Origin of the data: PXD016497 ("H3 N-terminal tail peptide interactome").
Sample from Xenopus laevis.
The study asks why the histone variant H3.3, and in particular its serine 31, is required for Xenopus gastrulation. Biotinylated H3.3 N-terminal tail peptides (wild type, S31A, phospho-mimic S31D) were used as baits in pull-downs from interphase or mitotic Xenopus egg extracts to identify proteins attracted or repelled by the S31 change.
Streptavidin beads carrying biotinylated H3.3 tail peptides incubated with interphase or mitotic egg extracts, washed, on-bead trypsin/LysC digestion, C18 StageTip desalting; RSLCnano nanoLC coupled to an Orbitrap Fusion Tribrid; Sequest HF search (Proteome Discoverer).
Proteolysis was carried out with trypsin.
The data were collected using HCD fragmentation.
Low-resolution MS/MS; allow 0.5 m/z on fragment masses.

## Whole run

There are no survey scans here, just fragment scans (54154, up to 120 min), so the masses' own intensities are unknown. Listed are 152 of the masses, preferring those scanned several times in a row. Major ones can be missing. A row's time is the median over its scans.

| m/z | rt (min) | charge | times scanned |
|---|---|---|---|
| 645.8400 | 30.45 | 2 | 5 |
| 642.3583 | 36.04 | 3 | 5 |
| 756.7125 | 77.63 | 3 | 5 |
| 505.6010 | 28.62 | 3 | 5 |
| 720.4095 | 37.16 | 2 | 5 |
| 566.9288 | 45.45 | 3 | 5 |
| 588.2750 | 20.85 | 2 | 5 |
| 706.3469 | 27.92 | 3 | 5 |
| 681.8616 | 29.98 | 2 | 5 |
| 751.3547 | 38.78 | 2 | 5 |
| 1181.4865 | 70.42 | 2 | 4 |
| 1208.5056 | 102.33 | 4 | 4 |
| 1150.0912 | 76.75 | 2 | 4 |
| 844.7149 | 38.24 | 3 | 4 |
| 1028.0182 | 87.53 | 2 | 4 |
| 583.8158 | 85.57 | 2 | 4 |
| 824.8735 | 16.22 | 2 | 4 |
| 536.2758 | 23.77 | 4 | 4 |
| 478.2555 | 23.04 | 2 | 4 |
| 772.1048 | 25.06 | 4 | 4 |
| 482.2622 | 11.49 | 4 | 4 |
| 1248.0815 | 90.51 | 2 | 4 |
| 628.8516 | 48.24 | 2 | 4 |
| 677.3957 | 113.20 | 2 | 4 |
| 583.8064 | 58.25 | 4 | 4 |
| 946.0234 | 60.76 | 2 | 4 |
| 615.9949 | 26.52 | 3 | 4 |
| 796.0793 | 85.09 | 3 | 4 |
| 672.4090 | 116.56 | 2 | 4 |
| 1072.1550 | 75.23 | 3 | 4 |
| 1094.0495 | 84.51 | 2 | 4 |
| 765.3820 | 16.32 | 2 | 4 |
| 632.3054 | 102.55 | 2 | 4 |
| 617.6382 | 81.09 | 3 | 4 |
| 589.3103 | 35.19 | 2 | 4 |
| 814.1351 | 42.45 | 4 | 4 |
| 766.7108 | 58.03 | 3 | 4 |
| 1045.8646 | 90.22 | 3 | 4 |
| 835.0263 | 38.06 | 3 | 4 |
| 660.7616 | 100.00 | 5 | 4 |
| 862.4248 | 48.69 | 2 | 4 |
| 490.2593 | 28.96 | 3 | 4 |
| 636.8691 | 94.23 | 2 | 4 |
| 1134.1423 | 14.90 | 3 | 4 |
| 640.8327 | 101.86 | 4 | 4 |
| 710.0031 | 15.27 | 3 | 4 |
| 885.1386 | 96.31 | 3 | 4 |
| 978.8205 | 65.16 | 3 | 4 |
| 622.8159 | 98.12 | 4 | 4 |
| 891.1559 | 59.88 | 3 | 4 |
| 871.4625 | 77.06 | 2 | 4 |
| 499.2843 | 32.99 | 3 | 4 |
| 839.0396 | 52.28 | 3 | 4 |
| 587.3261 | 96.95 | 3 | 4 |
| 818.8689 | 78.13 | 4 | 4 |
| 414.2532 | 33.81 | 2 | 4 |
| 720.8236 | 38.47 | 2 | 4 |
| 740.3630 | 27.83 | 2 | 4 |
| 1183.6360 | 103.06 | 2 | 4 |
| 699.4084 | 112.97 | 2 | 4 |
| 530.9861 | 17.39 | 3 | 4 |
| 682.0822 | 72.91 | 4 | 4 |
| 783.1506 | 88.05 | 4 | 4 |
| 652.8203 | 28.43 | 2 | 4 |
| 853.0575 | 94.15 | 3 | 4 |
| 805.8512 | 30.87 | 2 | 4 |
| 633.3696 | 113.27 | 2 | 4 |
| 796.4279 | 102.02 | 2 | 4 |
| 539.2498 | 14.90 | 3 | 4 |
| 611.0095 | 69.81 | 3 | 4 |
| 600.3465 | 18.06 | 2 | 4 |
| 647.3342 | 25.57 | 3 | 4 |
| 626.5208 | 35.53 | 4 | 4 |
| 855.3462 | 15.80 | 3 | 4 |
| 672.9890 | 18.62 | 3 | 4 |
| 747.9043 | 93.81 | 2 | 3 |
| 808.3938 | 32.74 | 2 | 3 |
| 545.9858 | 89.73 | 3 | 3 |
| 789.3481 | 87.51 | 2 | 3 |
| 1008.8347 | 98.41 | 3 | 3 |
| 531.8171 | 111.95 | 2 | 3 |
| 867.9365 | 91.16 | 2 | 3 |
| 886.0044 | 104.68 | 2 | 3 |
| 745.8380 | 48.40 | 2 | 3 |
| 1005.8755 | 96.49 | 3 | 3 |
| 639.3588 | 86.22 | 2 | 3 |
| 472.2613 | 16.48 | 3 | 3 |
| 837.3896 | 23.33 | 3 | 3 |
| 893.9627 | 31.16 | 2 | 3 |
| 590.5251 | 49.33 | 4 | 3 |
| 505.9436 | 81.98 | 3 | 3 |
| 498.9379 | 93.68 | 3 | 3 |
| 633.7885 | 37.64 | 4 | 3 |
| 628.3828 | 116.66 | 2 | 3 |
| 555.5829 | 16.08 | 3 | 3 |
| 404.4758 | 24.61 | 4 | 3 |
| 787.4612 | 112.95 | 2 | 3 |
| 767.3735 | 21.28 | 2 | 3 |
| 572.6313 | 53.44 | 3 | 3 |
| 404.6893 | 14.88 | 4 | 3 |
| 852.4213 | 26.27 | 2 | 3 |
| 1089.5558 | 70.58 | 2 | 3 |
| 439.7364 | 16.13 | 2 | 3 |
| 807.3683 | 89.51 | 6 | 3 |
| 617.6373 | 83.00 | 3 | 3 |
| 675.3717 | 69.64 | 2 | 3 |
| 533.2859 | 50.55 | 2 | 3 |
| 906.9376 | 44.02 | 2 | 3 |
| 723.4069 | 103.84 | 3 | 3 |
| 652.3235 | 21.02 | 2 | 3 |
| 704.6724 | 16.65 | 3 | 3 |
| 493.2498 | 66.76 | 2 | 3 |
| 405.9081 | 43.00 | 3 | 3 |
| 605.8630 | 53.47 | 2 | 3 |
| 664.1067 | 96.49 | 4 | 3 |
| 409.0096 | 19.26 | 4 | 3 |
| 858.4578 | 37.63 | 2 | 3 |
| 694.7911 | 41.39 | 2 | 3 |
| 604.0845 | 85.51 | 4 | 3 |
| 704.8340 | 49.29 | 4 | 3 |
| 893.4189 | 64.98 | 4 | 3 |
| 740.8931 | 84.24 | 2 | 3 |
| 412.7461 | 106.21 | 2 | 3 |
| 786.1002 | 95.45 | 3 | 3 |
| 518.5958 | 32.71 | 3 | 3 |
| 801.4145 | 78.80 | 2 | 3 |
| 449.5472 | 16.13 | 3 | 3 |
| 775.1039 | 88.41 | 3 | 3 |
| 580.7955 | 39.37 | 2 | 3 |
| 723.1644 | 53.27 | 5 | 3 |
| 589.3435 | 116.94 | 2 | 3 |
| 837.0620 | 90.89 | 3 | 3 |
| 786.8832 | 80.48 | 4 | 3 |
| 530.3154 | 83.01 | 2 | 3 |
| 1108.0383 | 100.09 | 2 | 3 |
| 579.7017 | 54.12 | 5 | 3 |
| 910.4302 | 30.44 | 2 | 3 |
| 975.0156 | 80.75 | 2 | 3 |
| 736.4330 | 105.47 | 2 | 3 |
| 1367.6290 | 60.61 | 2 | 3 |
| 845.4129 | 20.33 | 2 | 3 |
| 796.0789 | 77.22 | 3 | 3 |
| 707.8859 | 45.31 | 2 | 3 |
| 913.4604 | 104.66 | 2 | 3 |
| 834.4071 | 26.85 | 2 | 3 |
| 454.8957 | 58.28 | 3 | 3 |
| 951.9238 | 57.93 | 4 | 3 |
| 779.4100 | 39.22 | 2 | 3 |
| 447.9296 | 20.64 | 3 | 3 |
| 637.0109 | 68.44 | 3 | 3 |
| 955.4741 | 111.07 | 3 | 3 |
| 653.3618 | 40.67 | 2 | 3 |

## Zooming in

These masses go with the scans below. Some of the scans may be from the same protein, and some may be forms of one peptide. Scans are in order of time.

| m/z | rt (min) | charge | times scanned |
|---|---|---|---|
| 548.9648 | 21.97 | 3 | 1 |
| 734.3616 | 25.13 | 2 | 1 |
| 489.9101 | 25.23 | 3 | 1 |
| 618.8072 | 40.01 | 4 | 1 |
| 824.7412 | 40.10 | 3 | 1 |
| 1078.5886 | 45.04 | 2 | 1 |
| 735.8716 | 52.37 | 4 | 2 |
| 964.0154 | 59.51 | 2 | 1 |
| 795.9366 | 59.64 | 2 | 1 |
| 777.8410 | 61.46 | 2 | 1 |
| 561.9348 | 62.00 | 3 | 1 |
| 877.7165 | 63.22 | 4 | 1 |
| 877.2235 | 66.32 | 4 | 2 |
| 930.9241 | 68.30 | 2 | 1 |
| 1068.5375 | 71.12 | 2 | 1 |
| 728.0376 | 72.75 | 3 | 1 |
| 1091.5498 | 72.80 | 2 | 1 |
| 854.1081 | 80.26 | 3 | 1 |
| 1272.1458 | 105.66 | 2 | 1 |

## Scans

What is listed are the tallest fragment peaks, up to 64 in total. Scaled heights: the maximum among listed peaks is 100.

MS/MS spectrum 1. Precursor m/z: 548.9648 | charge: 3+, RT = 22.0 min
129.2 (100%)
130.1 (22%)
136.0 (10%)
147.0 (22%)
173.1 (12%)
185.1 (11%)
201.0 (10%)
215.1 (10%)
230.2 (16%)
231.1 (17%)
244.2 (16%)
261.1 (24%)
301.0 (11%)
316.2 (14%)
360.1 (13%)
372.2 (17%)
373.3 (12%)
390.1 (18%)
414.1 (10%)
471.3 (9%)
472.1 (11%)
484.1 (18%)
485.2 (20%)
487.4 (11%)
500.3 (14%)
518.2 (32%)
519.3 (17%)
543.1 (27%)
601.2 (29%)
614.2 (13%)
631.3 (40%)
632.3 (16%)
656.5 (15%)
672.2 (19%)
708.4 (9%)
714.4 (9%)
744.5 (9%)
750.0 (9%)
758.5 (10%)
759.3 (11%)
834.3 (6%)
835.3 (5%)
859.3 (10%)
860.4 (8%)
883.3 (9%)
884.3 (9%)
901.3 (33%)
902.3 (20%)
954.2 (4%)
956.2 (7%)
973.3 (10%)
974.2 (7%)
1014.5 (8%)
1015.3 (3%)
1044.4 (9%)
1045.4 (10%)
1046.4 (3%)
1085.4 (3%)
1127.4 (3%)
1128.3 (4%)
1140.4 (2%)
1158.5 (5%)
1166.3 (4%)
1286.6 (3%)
Proposed sequence: KTEEIANDIIKENK
Chance of being right: 99%
Also possible: none in contention
Source protein: Alanine--tRNA ligase (LOC100158432, B1WBD3)
Explained peaks: y1-H2O = 129.2, y1 = 147.0, b2 = 230.2, y2 = 261.1, b5 2+ = 301.0, y5 2+ = 316.2, y3 = 390.1, y8 2+ = 487.4, y4 = 518.2, prec-H2O 3+ = 543.1, b5 = 601.2, y5 = 631.3, y5 isotope = 632.3, b6 = 672.2, y12 2+ = 708.4, y6 = 744.5, b13 2+ or y13-H2O 2+ = 750.0, y13 2+ = 759.3, y7 = 859.3, b8-H2O = 883.3, b8 = 901.3, b8 isotope = 902.3, y8 = 973.3, y8 isotope = 974.2, b9 = 1014.5, y9 = 1044.4, b10 = 1127.4, y11 = 1286.6

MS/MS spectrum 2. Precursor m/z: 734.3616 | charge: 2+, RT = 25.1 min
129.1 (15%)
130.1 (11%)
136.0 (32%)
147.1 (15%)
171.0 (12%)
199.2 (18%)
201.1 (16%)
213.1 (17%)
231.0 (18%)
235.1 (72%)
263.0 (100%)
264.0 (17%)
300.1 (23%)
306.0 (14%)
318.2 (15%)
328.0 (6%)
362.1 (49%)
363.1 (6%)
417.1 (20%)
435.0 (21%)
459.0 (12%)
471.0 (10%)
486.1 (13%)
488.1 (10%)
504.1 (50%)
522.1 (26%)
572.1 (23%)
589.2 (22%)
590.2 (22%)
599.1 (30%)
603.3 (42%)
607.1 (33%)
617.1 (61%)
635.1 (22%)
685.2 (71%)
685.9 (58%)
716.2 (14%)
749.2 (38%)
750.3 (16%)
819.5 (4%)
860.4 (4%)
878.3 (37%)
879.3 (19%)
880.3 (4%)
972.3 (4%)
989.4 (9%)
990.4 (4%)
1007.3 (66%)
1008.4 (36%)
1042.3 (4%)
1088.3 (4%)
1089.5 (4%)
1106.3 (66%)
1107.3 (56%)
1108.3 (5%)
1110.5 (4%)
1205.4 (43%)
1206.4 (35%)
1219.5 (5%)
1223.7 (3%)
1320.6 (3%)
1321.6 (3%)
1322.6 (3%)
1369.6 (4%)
Proposed sequence: VYVVEEGMEREK
Chance of being right: 99%
Also possible: none in contention
Source protein: Gelsolin (gsn.S, A0A8J0TN99)
Explained peaks: imm. Y = 136.0, y1 = 147.1, a2 = 235.1, b2 = 263.0, b3 = 362.1, b3 isotope = 363.1, y8 2+ = 504.1, b5-H2O = 572.1, b5 = 590.2, y10 2+ = 603.3, y11 2+ = 685.2, y6 = 749.2, y6 isotope = 750.3, y7-H2O = 860.4, y7 = 878.3, y7 isotope = 879.3, y8-H2O = 989.4, y8 = 1007.3, y8 isotope = 1008.4, y9-H2O = 1088.3, y9 = 1106.3, y9 isotope = 1107.3, y10 = 1205.4, y10 isotope = 1206.4

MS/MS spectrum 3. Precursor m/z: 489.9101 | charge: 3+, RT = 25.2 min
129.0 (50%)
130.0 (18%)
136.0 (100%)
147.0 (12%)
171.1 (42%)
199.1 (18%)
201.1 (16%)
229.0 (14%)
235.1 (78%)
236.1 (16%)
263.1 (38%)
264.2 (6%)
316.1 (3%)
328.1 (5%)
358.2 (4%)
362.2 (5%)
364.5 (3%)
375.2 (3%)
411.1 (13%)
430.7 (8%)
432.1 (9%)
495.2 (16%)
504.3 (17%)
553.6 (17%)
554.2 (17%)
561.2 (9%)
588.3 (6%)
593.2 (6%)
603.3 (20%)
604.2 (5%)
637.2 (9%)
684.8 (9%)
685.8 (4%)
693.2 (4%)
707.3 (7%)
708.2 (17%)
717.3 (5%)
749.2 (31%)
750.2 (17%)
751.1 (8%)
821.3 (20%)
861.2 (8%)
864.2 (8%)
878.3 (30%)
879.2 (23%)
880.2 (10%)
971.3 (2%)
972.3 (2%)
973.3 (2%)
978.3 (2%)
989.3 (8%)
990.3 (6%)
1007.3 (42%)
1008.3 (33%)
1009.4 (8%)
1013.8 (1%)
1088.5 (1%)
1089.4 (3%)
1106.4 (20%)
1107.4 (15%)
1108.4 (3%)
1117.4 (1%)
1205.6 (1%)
Same neutral mass as scan 2, at another charge and at about the same time. Recurring here: scan 2's y6, y7, y8, y8 2+, y9, y10, y10 2+ and y11 2+.
Proposed sequence: VYVVEEGMEREK
Chance of being right: 99%
Also possible: none in contention
Source protein: Gelsolin (gsn.S, A0A8J0TN99)
Explained peaks: y1-H2O = 129.0, imm. Y = 136.0, y1 = 147.0, a2 = 235.1, b2 = 263.1, b3 = 362.2, y6 2+ = 375.2, y7-H2O 2+ = 430.7, y3 = 432.1, y8-H2O 2+ = 495.2, y8 2+ = 504.3, y9 2+ = 554.2, y4 = 561.2, y10 2+ = 603.3, y11 2+ = 684.8, y6 = 749.2, y6 isotope = 750.2, y7-NH3 = 861.2, y7 = 878.3, y8-H2O = 989.3, y8 = 1007.3, y8 isotope = 1008.3, y9-NH3 = 1089.4, y9 = 1106.4, y9 isotope = 1107.4, y10 = 1205.6

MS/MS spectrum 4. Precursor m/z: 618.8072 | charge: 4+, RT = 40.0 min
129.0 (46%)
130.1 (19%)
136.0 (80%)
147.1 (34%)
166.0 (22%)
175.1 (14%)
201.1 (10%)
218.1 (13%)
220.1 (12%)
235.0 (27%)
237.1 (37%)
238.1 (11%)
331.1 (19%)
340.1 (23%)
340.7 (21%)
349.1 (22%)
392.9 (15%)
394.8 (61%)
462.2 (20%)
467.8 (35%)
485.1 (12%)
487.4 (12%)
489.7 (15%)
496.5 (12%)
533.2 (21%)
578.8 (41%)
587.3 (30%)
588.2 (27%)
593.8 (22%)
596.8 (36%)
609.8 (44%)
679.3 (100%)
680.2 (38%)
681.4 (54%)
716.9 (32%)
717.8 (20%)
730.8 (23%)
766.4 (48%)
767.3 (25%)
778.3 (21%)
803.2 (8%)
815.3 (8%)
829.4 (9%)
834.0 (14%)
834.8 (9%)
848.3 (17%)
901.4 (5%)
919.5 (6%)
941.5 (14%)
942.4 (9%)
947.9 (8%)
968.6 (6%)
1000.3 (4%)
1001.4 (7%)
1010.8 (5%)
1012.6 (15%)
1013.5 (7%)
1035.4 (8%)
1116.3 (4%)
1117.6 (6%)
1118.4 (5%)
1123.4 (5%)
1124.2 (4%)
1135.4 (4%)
Proposed sequence: NWRDKEATDGMGVAYVPNHIAK
Chance of being right: 99%
Also possible: none in contention
Source protein: Gelsolin (gsn.S, A0A8J0TN99)
Explained peaks: y1-H2O = 129.0, imm. Y = 136.0, y1 = 147.1, y3 2+ = 166.0, y2-NH3 = 201.1, y2 = 218.1, y3 = 331.1, y6 2+ = 340.1, b10 2+ = 587.3, y6 = 679.3, y6 isotope = 680.2, b12 2+ = 681.4, b13 2+ = 730.8, b14 2+ = 766.4, y7 = 778.3, b6 = 829.4, b15 2+ = 848.3, y8 = 941.5, y8 isotope = 942.4, b8 = 1001.4, y9 = 1012.6, y9 isotope = 1013.5, b9 = 1116.3

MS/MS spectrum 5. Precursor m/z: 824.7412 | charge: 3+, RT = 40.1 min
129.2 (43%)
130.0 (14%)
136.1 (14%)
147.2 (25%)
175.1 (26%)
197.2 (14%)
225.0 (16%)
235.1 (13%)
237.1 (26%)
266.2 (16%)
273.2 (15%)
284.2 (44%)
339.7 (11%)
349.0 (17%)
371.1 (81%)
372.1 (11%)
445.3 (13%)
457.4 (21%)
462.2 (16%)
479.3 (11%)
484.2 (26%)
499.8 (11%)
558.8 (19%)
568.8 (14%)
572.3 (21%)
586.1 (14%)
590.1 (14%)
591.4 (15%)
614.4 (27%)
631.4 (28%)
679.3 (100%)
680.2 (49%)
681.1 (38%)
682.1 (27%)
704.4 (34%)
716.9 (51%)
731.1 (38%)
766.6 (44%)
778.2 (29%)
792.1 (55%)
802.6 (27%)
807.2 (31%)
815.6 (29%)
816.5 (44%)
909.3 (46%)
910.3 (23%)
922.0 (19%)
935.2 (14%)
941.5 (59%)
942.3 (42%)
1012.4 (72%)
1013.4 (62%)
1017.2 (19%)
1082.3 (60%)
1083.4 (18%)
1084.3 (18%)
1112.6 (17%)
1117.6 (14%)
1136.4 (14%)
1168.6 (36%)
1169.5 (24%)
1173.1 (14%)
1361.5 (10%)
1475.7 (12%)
Same neutral mass as scan 4, at another charge and at about the same time. Recurring here: that scan's b13 2+, b14 2+, y1, y6, y7, y8 and y9.
Proposed sequence: NWRDKEATDGMGVAYVPNHIAK
Chance of being right: 99%
Also possible: none in contention
Source protein: Gelsolin (gsn.S, A0A8J0TN99)
Explained peaks: y1-H2O = 129.2, imm. Y = 136.1, y1 = 147.2, a2 = 273.2, b3 = 457.4, b9 2+ = 558.8, b4 = 572.3, y6 = 679.3, y6 isotope = 680.2, b13 2+ = 731.1, b14 2+ = 766.6, y7 = 778.2, y8 = 941.5, y8 isotope = 942.3, y9 = 1012.4, y11 = 1168.6, y11 isotope = 1169.5, b12 = 1361.5

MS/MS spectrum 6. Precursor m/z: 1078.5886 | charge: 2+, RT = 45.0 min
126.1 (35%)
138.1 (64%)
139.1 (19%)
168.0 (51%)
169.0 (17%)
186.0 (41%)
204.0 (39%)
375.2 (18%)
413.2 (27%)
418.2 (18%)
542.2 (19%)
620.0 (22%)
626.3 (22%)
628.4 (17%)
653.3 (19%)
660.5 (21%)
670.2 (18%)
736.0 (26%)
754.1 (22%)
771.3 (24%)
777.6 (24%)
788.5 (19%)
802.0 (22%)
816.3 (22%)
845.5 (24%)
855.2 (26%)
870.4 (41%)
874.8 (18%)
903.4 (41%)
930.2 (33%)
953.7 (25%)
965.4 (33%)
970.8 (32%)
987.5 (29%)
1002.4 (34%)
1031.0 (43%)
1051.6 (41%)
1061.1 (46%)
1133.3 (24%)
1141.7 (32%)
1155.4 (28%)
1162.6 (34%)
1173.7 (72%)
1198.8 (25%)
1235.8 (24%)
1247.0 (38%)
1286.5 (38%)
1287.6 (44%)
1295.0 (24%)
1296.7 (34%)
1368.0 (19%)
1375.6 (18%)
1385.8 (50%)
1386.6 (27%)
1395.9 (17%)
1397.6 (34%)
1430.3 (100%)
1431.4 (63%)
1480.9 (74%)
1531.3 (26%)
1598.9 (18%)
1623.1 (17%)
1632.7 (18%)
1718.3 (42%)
Proposed sequence: TKEQANVVGGAVVSGVNQVATK
Chance of being right: 90%
Also possible: none in contention
Source protein: Gamma-synuclein (XELAEV_18034947mg, A0A974CET7)
Explained peaks: y4 = 418.2, y6 = 660.5, b7-NH3 = 754.1, b7 = 771.3, y8 = 816.3, b8 = 870.4, y9 = 903.4, y10 = 1002.4, y14 = 1286.5, y15 = 1385.8, b15 = 1397.6, y17 = 1598.9

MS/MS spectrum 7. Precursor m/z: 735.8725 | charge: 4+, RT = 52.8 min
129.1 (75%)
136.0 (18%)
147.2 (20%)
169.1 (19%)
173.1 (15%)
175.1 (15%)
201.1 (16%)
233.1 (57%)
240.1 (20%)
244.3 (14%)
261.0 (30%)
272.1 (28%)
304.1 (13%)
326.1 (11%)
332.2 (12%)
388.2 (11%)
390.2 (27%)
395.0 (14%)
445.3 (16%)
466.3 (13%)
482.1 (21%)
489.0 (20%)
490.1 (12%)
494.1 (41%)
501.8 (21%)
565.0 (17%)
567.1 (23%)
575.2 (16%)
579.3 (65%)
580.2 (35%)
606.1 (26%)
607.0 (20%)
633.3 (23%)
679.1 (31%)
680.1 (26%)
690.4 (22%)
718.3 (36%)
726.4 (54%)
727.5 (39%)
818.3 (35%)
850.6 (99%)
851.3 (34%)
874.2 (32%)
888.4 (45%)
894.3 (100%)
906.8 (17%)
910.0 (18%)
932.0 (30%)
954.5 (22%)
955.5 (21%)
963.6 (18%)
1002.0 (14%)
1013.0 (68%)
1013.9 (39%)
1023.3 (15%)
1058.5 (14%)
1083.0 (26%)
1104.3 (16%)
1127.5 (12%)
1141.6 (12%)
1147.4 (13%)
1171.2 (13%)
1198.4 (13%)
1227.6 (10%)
Proposed sequence: M(ox)IEVLGEKPDLPEGPSDDLKADASNRK
Chance of being right: 50%
Also possible: M(ox)IEVLGEKPDLPEGPSDDIKADASNRK (prob. 50%)
Leucine and isoleucine cannot be told apart here.
Source protein: Gelsolin (gsn.S, A0A8J0TN99)
Explained peaks for the leading candidate: y1-H2O = 129.1, y1 = 147.2, a2 = 233.1, b2 = 261.0, b3 = 390.2, y8 2+ = 445.3, y9 2+ = 501.8, b10 2+ = 565.0, y5 = 575.2, y6 = 690.4, y20 3+ = 718.3, y23 3+ = 818.3, y16 2+ = 850.6, y24 3+ = 851.3, y25 3+ = 894.3, y19 2+ = 1013.0, y21 2+ = 1141.6

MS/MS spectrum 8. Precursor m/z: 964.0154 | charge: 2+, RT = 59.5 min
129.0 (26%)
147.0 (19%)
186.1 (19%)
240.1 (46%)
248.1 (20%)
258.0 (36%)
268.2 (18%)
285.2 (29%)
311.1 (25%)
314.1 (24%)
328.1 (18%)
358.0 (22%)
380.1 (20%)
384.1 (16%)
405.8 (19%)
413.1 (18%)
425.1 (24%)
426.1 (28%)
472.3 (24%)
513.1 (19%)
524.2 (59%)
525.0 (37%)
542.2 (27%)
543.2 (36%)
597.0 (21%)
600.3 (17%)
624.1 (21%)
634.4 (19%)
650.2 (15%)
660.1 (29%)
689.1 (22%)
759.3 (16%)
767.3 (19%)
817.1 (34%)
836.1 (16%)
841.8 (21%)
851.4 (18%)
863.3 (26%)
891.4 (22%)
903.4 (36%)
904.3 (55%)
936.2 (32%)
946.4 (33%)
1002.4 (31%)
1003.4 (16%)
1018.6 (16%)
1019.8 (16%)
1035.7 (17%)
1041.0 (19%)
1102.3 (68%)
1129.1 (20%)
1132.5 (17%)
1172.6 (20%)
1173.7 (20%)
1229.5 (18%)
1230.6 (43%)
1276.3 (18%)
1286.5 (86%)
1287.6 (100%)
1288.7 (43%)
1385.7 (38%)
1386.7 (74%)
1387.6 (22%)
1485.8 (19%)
Against scan 6, this peptide measures about 229.15 Da lighter. Recurring here: that scan's y9, y10, y14 and y15. Shifted by that mass: that scan's b7 to 542.2 (b5 here).
Proposed sequence: EQANVVGGAVVSGVNQVATK
Chance of being right: 99%
Also possible: none in contention
Source protein: Gamma-synuclein (XELAEV_18034947mg, A0A974CET7)
Explained peaks: y1-H2O = 129.0, y1 = 147.0, y2 = 248.1, b2 = 258.0, b3-H2O = 311.1, b4-H2O = 425.1, b4-NH3 = 426.1, b5-H2O = 524.2, b5 = 542.2, b6-NH3 = 624.1, y7 = 759.3, y9 = 903.4, y10 = 1002.4, y10 isotope = 1003.4, y12 = 1172.6, y13 = 1229.5, y14 = 1286.5, y15 = 1385.7

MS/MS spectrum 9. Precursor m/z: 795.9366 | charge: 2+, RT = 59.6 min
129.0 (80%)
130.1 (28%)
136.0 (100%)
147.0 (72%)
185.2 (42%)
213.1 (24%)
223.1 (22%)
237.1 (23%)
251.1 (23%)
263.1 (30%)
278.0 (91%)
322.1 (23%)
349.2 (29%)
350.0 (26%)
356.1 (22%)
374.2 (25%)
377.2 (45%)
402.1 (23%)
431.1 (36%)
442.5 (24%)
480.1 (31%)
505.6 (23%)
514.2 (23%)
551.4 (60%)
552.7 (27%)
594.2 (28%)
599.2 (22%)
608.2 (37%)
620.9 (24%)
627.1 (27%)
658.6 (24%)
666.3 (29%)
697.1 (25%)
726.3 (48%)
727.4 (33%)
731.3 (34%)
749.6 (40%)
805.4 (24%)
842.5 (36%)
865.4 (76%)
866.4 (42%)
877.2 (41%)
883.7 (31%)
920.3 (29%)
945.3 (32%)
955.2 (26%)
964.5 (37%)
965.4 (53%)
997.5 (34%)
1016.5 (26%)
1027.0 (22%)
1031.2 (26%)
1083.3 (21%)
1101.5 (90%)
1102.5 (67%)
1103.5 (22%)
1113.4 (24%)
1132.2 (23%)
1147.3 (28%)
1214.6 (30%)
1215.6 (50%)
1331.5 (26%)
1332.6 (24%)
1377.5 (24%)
Proposed sequence: GGYVLHVGTLYGNLK
Chance of being right: 99%
Also possible: none in contention
Source protein: Alanine--tRNA ligase (LOC100158432, B1WBD3)
Explained peaks: y1-H2O = 129.0, imm. Y = 136.0, y1 = 147.0, b3 = 278.0, y3-H2O = 356.1, y3 = 374.2, b4 = 377.2, y4 = 431.1, y10 2+ = 551.4, y5 = 594.2, a6 = 599.2, y11 2+ = 608.2, b6 = 627.1, b13 2+ = 666.3, b7 = 726.3, y8 = 865.4, y8 isotope = 866.4, y9 = 964.5, b10 = 997.5, y10 = 1101.5, y10 isotope = 1102.5, y11 = 1214.6, b13 = 1331.5, b13 isotope = 1332.6

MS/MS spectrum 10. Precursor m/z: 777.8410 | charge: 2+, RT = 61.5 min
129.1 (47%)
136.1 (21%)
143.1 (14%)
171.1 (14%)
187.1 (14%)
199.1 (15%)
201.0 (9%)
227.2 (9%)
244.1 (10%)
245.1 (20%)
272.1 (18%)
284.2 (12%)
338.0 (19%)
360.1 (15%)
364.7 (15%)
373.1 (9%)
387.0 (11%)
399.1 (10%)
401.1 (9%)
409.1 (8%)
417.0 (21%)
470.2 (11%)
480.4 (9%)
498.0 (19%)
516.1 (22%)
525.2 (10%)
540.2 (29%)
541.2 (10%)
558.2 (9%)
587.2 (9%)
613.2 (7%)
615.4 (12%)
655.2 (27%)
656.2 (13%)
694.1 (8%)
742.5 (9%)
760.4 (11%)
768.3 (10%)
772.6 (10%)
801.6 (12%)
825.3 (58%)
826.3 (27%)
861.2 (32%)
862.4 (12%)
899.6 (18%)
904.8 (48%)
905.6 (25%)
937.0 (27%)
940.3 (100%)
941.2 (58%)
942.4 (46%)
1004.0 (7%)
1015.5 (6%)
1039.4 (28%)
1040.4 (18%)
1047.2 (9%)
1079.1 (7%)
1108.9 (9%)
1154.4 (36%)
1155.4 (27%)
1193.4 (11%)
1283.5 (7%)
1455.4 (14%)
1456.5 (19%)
Proposed sequence: VGDEDVDGIDMAYR
Chance of being right: 99%
Also possible: none in contention
Source protein: Alanine--tRNA ligase (LOC100158432, B1WBD3)
Explained peaks: a2 = 129.1, imm. Y = 136.1, a3 = 244.1, b3 = 272.1, y2 = 338.0, a4 = 373.1, b4 = 401.1, y3 = 409.1, b5-H2O = 498.0, b5 = 516.1, y4 = 540.2, y4 isotope = 541.2, a6 = 587.2, y5 = 655.2, y5 isotope = 656.2, y6 = 768.3, y7 = 825.3, y7 isotope = 826.3, y8 = 940.3, y8 isotope = 941.2, b10 = 1015.5, y9 = 1039.4, y9 isotope = 1040.4, y10 = 1154.4, y10 isotope = 1155.4, y11 = 1283.5, y13 = 1455.4

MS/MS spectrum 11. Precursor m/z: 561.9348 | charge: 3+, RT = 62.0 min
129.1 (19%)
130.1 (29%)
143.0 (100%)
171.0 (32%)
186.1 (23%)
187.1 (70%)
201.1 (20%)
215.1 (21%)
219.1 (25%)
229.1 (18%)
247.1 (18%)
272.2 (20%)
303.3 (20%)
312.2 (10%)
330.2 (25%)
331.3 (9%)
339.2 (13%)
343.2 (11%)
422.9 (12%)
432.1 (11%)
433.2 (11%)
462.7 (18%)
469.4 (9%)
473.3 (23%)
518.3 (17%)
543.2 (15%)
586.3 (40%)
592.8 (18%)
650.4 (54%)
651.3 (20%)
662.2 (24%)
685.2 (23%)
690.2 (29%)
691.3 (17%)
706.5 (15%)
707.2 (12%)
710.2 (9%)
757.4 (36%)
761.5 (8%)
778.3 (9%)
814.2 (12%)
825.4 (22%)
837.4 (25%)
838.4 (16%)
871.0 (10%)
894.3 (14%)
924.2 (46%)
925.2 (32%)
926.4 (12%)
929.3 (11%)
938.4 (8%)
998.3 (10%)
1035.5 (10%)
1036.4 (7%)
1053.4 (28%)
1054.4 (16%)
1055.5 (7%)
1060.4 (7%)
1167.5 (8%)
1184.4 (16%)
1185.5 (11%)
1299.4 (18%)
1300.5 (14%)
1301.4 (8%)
Proposed sequence: GLTLDMESFEEERK
Chance of being right: 99%
Also possible: none in contention
Source protein: Alanine--tRNA ligase (LOC100158432, B1WBD3)
Explained peaks: a2 = 143.0, b2 = 171.0, y3 = 432.1, y7 2+ = 462.7, y8-H2O 2+ = 518.3, y4-H2O or y13 3+ = 543.2, y9 2+ = 592.8, y10 2+ = 650.4, y5 = 690.2, y11 2+ = 707.2, y12 2+ = 757.4, y6 = 837.4, y6 isotope = 838.4, y7 = 924.2, y7 isotope = 925.2, y8 = 1053.4, y8 isotope = 1054.4, y9 = 1184.4, y9 isotope = 1185.5, y10 = 1299.4, y10 isotope = 1300.5

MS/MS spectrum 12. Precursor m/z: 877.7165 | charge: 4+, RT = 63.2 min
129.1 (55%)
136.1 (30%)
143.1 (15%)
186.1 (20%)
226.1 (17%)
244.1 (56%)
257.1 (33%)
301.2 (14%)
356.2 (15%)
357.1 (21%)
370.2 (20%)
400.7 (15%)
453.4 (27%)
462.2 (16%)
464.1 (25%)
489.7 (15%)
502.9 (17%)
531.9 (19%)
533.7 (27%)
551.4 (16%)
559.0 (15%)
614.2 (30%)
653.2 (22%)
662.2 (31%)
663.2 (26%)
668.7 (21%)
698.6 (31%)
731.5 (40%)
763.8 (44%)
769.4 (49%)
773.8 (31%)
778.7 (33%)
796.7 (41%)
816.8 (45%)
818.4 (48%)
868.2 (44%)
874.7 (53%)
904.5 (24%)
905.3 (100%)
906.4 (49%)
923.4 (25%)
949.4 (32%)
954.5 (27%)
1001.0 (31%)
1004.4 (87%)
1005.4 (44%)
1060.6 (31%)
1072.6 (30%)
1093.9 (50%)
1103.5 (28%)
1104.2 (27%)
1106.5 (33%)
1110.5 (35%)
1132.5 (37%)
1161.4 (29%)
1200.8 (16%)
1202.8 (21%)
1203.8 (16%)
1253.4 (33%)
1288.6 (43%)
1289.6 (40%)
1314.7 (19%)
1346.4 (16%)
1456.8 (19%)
Proposed sequence: EGVVHSVNTVAEKTKEQANVVGGAVVSGVNQVSSK
Chance of being right: 90%
Also possible: none in contention
Source protein: a variant or close relative of Gamma-synuclein (XELAEV_18034947mg, A0A974CET7)
Explained peaks: y1-H2O = 129.1, a4 = 357.1, y9 2+ or b9-H2O 2+ = 453.4, b9 2+ = 462.2, y10 2+ or b10-H2O 2+ = 502.9, y6 = 662.2, b23 3+ = 778.7, y8 = 818.4, y9 = 905.3, y9 isotope = 906.4, b9 = 923.4, b18 2+ = 954.5, y10 = 1004.4, y10 isotope = 1005.4, y11 = 1103.5, b21 2+ = 1110.5, y14 = 1288.6, y14 isotope = 1289.6

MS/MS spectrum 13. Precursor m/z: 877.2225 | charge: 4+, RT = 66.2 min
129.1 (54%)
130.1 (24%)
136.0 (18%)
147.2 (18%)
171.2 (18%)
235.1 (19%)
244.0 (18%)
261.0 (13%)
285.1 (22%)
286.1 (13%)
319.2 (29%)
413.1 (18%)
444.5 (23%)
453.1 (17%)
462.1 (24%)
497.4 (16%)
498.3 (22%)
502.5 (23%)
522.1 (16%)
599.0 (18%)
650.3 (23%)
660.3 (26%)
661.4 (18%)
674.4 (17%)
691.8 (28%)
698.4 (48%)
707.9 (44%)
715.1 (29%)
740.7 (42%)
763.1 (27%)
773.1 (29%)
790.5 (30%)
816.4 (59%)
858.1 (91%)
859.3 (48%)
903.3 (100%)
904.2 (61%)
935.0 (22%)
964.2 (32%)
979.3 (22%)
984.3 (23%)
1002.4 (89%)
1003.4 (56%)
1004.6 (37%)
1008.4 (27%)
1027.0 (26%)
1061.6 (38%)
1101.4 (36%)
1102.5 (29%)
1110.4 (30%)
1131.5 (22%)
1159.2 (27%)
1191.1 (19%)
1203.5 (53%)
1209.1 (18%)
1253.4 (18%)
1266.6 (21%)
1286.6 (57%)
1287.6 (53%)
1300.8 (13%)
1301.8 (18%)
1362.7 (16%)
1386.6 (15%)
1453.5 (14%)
Relative to scan 6, this peptide measures about 1349.70 Da heavier. Shared peaks include scan 6's y6, y8, y9, y10 and y14.
Proposed sequence: EGVVHSVNTVAEKTKEQANVVGGAVVSGVNQVATK
Chance of being right: 90%
Also possible: none in contention
Source protein: Gamma-synuclein (XELAEV_18034947mg, A0A974CET7)
Explained peaks: y1-H2O = 129.1, y1 = 147.2, y3 = 319.2, b9 2+ = 462.1, b5 = 522.1, y6 = 660.3, b20 3+ = 707.9, b21 3+ = 740.7, b15 2+ = 790.5, y8 = 816.4, y9 = 903.3, y9 isotope = 904.2, y20 2+ = 964.2, y10 = 1002.4, y10 isotope = 1003.4, y11 = 1101.4, y11 isotope = 1102.5, b21 2+ = 1110.4, b24 2+ = 1203.5, y14 = 1286.6, y14 isotope = 1287.6

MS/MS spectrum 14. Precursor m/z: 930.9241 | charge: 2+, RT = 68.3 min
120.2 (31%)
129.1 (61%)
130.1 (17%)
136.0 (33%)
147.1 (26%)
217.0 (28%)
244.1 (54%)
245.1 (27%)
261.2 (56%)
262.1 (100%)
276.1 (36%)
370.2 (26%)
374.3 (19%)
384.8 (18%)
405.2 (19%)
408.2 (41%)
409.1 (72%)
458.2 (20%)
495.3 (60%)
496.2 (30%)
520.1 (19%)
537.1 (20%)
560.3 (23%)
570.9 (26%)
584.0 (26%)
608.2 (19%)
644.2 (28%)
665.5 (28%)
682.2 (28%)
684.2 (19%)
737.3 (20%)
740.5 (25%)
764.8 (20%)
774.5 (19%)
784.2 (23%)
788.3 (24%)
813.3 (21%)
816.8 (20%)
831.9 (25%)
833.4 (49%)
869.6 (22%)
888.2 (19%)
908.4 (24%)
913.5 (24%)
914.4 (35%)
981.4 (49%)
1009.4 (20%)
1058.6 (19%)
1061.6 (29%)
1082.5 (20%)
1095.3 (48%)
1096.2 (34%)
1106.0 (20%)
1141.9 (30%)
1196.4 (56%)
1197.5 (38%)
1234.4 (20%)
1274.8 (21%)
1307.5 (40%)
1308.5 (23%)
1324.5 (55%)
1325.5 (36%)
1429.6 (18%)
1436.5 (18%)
Proposed sequence: FNFQQTNEDELSFNK
Chance of being right: 99%
Also possible: none in contention
Source protein: Rho guanine nucleotide exchange factor 7 S homeolog isoform X1 (arhgef7.S, A0A8J1MBI3)
Explained peaks: y1-H2O = 129.1, y1 = 147.1, b2-H2O = 244.1, y2 = 261.2, b2 = 262.1, y3 = 408.2, b3 = 409.1, y4 = 495.3, b4-NH3 = 520.1, b4 = 537.1, y5 = 608.2, b5 = 665.5, y6 = 737.3, y8 = 981.4, b8 = 1009.4, y9 = 1095.3, y9 isotope = 1096.2, y10 = 1196.4, y10 isotope = 1197.5, y11 = 1324.5, y11 isotope = 1325.5, b12-NH3 = 1436.5

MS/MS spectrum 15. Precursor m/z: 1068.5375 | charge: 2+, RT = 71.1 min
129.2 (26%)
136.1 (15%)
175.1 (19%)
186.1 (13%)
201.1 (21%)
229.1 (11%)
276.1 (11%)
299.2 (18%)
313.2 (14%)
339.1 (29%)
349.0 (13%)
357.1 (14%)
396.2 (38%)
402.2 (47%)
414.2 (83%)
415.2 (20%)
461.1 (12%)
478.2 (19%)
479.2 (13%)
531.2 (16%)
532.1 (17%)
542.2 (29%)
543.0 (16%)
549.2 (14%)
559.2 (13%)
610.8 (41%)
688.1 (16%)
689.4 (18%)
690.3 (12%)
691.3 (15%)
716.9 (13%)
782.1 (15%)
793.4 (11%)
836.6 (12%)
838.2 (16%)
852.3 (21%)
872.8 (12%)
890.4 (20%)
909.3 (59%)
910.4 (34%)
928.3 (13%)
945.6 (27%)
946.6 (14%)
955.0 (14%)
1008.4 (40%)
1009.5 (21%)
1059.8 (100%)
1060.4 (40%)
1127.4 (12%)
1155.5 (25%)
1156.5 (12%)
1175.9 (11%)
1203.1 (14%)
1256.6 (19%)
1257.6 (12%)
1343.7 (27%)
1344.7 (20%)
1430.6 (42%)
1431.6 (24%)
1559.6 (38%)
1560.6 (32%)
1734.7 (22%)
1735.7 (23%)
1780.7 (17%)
Proposed sequence: EVQGYESSTFVGYFKPGIK
Chance of being right: 99%
Also possible: none in contention
Source protein: Gelsolin (gsn.S, A0A8J0TN99)
Explained peaks: imm. Y = 136.1, a2 = 201.1, b2 = 229.1, y3-H2O = 299.2, b3-H2O = 339.1, b3 = 357.1, y4-H2O or b4-H2O = 396.2, y4 = 414.2, y4 isotope = 415.2, y5 = 542.2, a5 = 549.2, b5-H2O = 559.2, b6-H2O = 688.1, y6 = 689.4, b7 = 793.4, y7 or a8 = 852.3, y16 2+ = 890.4, y8 = 909.3, y8 isotope = 910.4, y9 = 1008.4, y9 isotope = 1009.5, prec-H2O 2+ = 1059.8, prec-NH3 2+ = 1060.4, y10 = 1155.5, y10 isotope = 1156.5, y11 = 1256.6, y11 isotope = 1257.6, y12 = 1343.7, y12 isotope = 1344.7, y13 = 1430.6, y13 isotope = 1431.6, y14 = 1559.6, y14 isotope = 1560.6

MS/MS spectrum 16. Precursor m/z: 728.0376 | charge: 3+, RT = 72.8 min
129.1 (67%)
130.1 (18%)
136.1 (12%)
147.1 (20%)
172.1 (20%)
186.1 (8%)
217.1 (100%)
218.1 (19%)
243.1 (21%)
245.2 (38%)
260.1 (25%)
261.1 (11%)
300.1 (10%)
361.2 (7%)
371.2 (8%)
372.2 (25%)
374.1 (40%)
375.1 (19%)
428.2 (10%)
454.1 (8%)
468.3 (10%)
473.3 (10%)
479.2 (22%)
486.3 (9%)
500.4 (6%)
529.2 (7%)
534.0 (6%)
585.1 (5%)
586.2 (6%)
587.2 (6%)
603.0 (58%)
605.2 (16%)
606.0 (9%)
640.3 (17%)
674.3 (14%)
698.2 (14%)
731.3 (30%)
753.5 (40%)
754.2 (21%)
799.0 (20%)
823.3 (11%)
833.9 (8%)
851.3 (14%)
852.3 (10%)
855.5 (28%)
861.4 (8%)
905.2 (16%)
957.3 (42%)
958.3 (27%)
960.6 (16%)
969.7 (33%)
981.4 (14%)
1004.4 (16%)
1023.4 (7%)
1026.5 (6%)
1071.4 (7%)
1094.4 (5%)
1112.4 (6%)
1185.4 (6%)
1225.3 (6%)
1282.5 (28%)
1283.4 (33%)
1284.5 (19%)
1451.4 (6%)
Proposed sequence: MIEVLGEKPDLPEGPSDDLK
Chance of being right: 50%
Also possible: MIEVLGEKPDLPEGPSDDIK (prob. 50%)
Leucine and isoleucine cannot be told apart here.
Source protein: Gelsolin (gsn.S, A0A8J0TN99)
Explained peaks for the leading candidate: y1-H2O = 129.1, y1 = 147.1, a2 = 217.1, y2-NH3 = 243.1, b2 = 245.2, y2 = 260.1, b3 = 374.1, y3 = 375.1, y9 2+ = 479.2, b5 = 586.2, y6 = 674.3, y7 = 731.3, y15 2+ = 799.0, y16 2+ = 855.5, y17 2+ = 905.2, y9 = 957.3, y9 isotope = 958.3, y18-H2O 2+ = 960.6, y18 2+ = 969.7, y19 2+ = 1026.5, b10-H2O = 1094.4, b10 = 1112.4, y11 = 1185.4, y12 = 1282.5

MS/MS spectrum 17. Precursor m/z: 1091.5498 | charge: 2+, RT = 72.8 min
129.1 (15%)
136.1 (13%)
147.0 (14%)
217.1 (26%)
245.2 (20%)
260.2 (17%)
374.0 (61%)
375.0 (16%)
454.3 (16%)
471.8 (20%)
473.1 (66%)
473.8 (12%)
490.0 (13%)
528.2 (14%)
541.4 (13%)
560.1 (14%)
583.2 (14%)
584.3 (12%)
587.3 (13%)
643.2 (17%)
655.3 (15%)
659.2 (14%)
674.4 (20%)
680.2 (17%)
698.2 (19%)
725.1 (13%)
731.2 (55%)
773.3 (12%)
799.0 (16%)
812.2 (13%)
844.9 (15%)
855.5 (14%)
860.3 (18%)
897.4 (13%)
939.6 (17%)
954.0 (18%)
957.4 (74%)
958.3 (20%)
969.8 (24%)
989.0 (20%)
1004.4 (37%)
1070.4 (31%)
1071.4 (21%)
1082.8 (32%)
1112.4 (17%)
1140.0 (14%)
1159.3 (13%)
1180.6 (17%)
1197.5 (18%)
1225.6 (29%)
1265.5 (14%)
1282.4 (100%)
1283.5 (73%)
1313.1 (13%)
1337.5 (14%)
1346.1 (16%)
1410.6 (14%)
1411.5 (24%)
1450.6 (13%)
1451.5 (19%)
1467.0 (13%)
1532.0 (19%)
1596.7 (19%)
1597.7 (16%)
Proposed sequence: MIEVLGEKPDLPEGPSDDLK
Chance of being right: 50%
Also possible: MIEVLGEKPDLPEGPSDDIK (prob. 50%)
Leucine and isoleucine cannot be told apart here.
Source protein: Gelsolin (gsn.S, A0A8J0TN99)
Explained peaks for the leading candidate: y1 = 147.0, a2 = 217.1, b2 = 245.2, y2 = 260.2, b3 = 374.0, b4 = 473.1, y4 = 490.0, y5-NH3 = 560.1, b6 = 643.2, y6 = 674.4, y7 = 731.2, y15 2+ = 799.0, y16 2+ = 855.5, y8 = 860.3, y9 = 957.4, y9 isotope = 958.3, y10 = 1070.4, y10 isotope = 1071.4, prec-H2O 2+ = 1082.8, b10 = 1112.4, a11 = 1197.5, b11 = 1225.6, y12-NH3 = 1265.5, y12 = 1282.4, y12 isotope = 1283.5, y13 = 1410.6, b13 = 1451.5, y15 = 1596.7, y15 isotope = 1597.7

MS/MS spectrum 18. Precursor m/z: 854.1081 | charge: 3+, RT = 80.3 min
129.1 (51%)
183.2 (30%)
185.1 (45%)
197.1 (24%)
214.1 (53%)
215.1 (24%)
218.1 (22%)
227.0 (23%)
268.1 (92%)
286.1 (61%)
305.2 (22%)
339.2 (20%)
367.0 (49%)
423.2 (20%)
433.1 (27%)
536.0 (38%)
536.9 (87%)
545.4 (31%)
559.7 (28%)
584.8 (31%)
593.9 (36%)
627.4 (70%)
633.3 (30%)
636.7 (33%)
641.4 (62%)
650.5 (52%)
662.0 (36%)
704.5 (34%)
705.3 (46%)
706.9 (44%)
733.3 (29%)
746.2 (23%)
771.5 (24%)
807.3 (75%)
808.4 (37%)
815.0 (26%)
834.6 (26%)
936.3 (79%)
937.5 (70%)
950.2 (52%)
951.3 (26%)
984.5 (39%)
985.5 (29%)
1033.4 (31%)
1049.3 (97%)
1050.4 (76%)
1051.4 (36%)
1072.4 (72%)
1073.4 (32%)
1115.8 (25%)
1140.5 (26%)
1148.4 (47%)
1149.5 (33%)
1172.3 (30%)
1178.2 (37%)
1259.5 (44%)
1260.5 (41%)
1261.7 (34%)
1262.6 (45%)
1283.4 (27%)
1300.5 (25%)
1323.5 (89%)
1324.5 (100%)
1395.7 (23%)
Proposed sequence: QLIEEHPNQPLLVLEMENGASAK
Chance of being right: 90%
Also possible: none in contention
Source protein: Alanine--tRNA ligase (LOC100158432, B1WBD3)
Explained peaks: y1-H2O = 129.1, a2 = 214.1, y2 = 218.1, y3 = 305.2, y5 = 433.1, b9 2+ = 545.4, b10 2+ = 593.9, b11 2+ = 650.5, b12 2+ = 706.9, b6-NH3 = 733.3, y8 = 807.3, y8 isotope = 808.4, y9 = 936.3, y10 = 1049.3, y10 isotope = 1050.4, y11 = 1148.4, y11 isotope = 1149.5, b21 2+ = 1172.3, b12-NH3 = 1395.7

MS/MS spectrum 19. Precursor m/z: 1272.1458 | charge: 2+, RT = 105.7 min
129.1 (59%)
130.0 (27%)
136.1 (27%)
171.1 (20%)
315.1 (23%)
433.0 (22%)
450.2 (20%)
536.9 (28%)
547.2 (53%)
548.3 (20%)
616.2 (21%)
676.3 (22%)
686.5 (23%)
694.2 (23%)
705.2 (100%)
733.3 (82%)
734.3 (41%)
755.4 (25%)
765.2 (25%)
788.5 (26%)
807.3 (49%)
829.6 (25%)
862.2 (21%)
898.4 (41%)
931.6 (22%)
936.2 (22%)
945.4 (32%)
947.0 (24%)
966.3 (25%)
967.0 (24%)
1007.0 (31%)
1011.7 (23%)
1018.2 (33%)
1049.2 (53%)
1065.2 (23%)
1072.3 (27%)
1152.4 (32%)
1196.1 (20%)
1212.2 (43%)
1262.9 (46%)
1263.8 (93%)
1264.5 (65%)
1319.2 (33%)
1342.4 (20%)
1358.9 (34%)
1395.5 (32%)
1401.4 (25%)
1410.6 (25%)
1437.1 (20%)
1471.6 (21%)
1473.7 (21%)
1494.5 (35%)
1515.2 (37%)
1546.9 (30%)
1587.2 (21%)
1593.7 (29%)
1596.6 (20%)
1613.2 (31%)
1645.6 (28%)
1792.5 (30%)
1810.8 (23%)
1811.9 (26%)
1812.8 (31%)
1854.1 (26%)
Relative to scan 18, this peptide measures about 17.03 Da lighter. The peaks in common include scan 18's y5, y8, y9 and y10.
Proposed sequence: (pyro)-QLIEEHPNQPLLVLEMENGASAK
Chance of being right: 90%
Also possible: none in contention
Source protein: Alanine--tRNA ligase (LOC100158432, B1WBD3)
Explained peaks: y1-H2O = 129.1, y5 = 433.0, b4-NH3 = 450.2, y6 = 547.2, y6 isotope = 548.3, y7 = 676.3, a6 = 705.2, b6 = 733.3, b6 isotope = 734.3, y8 = 807.3, y9 = 936.2, y10 = 1049.2, b9 = 1072.3, b10-NH3 = 1152.4, prec-H2O 2+ = 1262.9, prec-NH3 2+ = 1263.8, b11-H2O = 1264.5, b12 = 1395.5, y14 = 1471.6, b13 = 1494.5, y17 = 1810.8, y17 isotope = 1811.9

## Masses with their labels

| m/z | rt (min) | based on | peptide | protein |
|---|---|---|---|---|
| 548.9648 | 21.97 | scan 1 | KTEEIANDIIKENK | Alanine--tRNA ligase (B1WBD3) |
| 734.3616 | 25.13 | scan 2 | VYVVEEGMEREK | gsn.S |
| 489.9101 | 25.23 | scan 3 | VYVVEEGMEREK | gsn.S |
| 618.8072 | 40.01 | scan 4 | NWRDKEATDGMGVAYVPNHIAK | gsn.S |
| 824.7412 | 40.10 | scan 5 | NWRDKEATDGMGVAYVPNHIAK | gsn.S |
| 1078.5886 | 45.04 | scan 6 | TKEQANVVGGAVVSGVNQVATK | Gamma-synuclein (A0A974CET7) |
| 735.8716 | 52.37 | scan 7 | M(ox)IEVLGEKPDLPEGPSDDLKADASNRK (I or L uncertain) | gsn.S |
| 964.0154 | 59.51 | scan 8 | EQANVVGGAVVSGVNQVATK | Gamma-synuclein (A0A974CET7) |
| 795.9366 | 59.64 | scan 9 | GGYVLHVGTLYGNLK | Alanine--tRNA ligase (B1WBD3) |
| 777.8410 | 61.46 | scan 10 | VGDEDVDGIDMAYR | Alanine--tRNA ligase (B1WBD3) |
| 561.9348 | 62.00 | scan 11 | GLTLDMESFEEERK | Alanine--tRNA ligase (B1WBD3) |
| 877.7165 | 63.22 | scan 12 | EGVVHSVNTVAEKTKEQANVVGGAVVSGVNQVSSK | a variant or close relative of Gamma-synuclein (A0A974CET7) |
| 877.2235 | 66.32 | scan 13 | EGVVHSVNTVAEKTKEQANVVGGAVVSGVNQVATK | Gamma-synuclein (A0A974CET7) |
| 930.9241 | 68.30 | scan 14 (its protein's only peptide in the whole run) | FNFQQTNEDELSFNK | arhgef7.S (rests on one peptide) |
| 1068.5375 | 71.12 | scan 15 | EVQGYESSTFVGYFKPGIK | gsn.S |
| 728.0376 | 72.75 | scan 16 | MIEVLGEKPDLPEGPSDDLK (I or L uncertain) | gsn.S |
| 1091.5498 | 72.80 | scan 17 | MIEVLGEKPDLPEGPSDDLK (I or L uncertain) | gsn.S |
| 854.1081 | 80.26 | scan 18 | QLIEEHPNQPLLVLEMENGASAK | Alanine--tRNA ligase (B1WBD3) |
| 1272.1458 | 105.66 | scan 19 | (pyro)-QLIEEHPNQPLLVLEMENGASAK | Alanine--tRNA ligase (B1WBD3) |

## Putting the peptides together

- Scans 1, 9, 10, 11, 18 and 19: 5 peptides of Alanine--tRNA ligase (LOC100158432, B1WBD3). These scans cover residues 283-296, 433-446, 570-584, 651-664 and 847-869 of its 968 residues.
- Scans 2, 3, 4, 5, 7, 15, 16 and 17: 5 peptides of Gelsolin (gsn.S, A0A8J0TN99). These scans cover residues 113-131, 223-261 and 360-381 of its 751 residues.
- Scans 6, 8, 12 and 13: 4 peptides of Gamma-synuclein (XELAEV_18034947mg, A0A974CET7) or of its close relatives.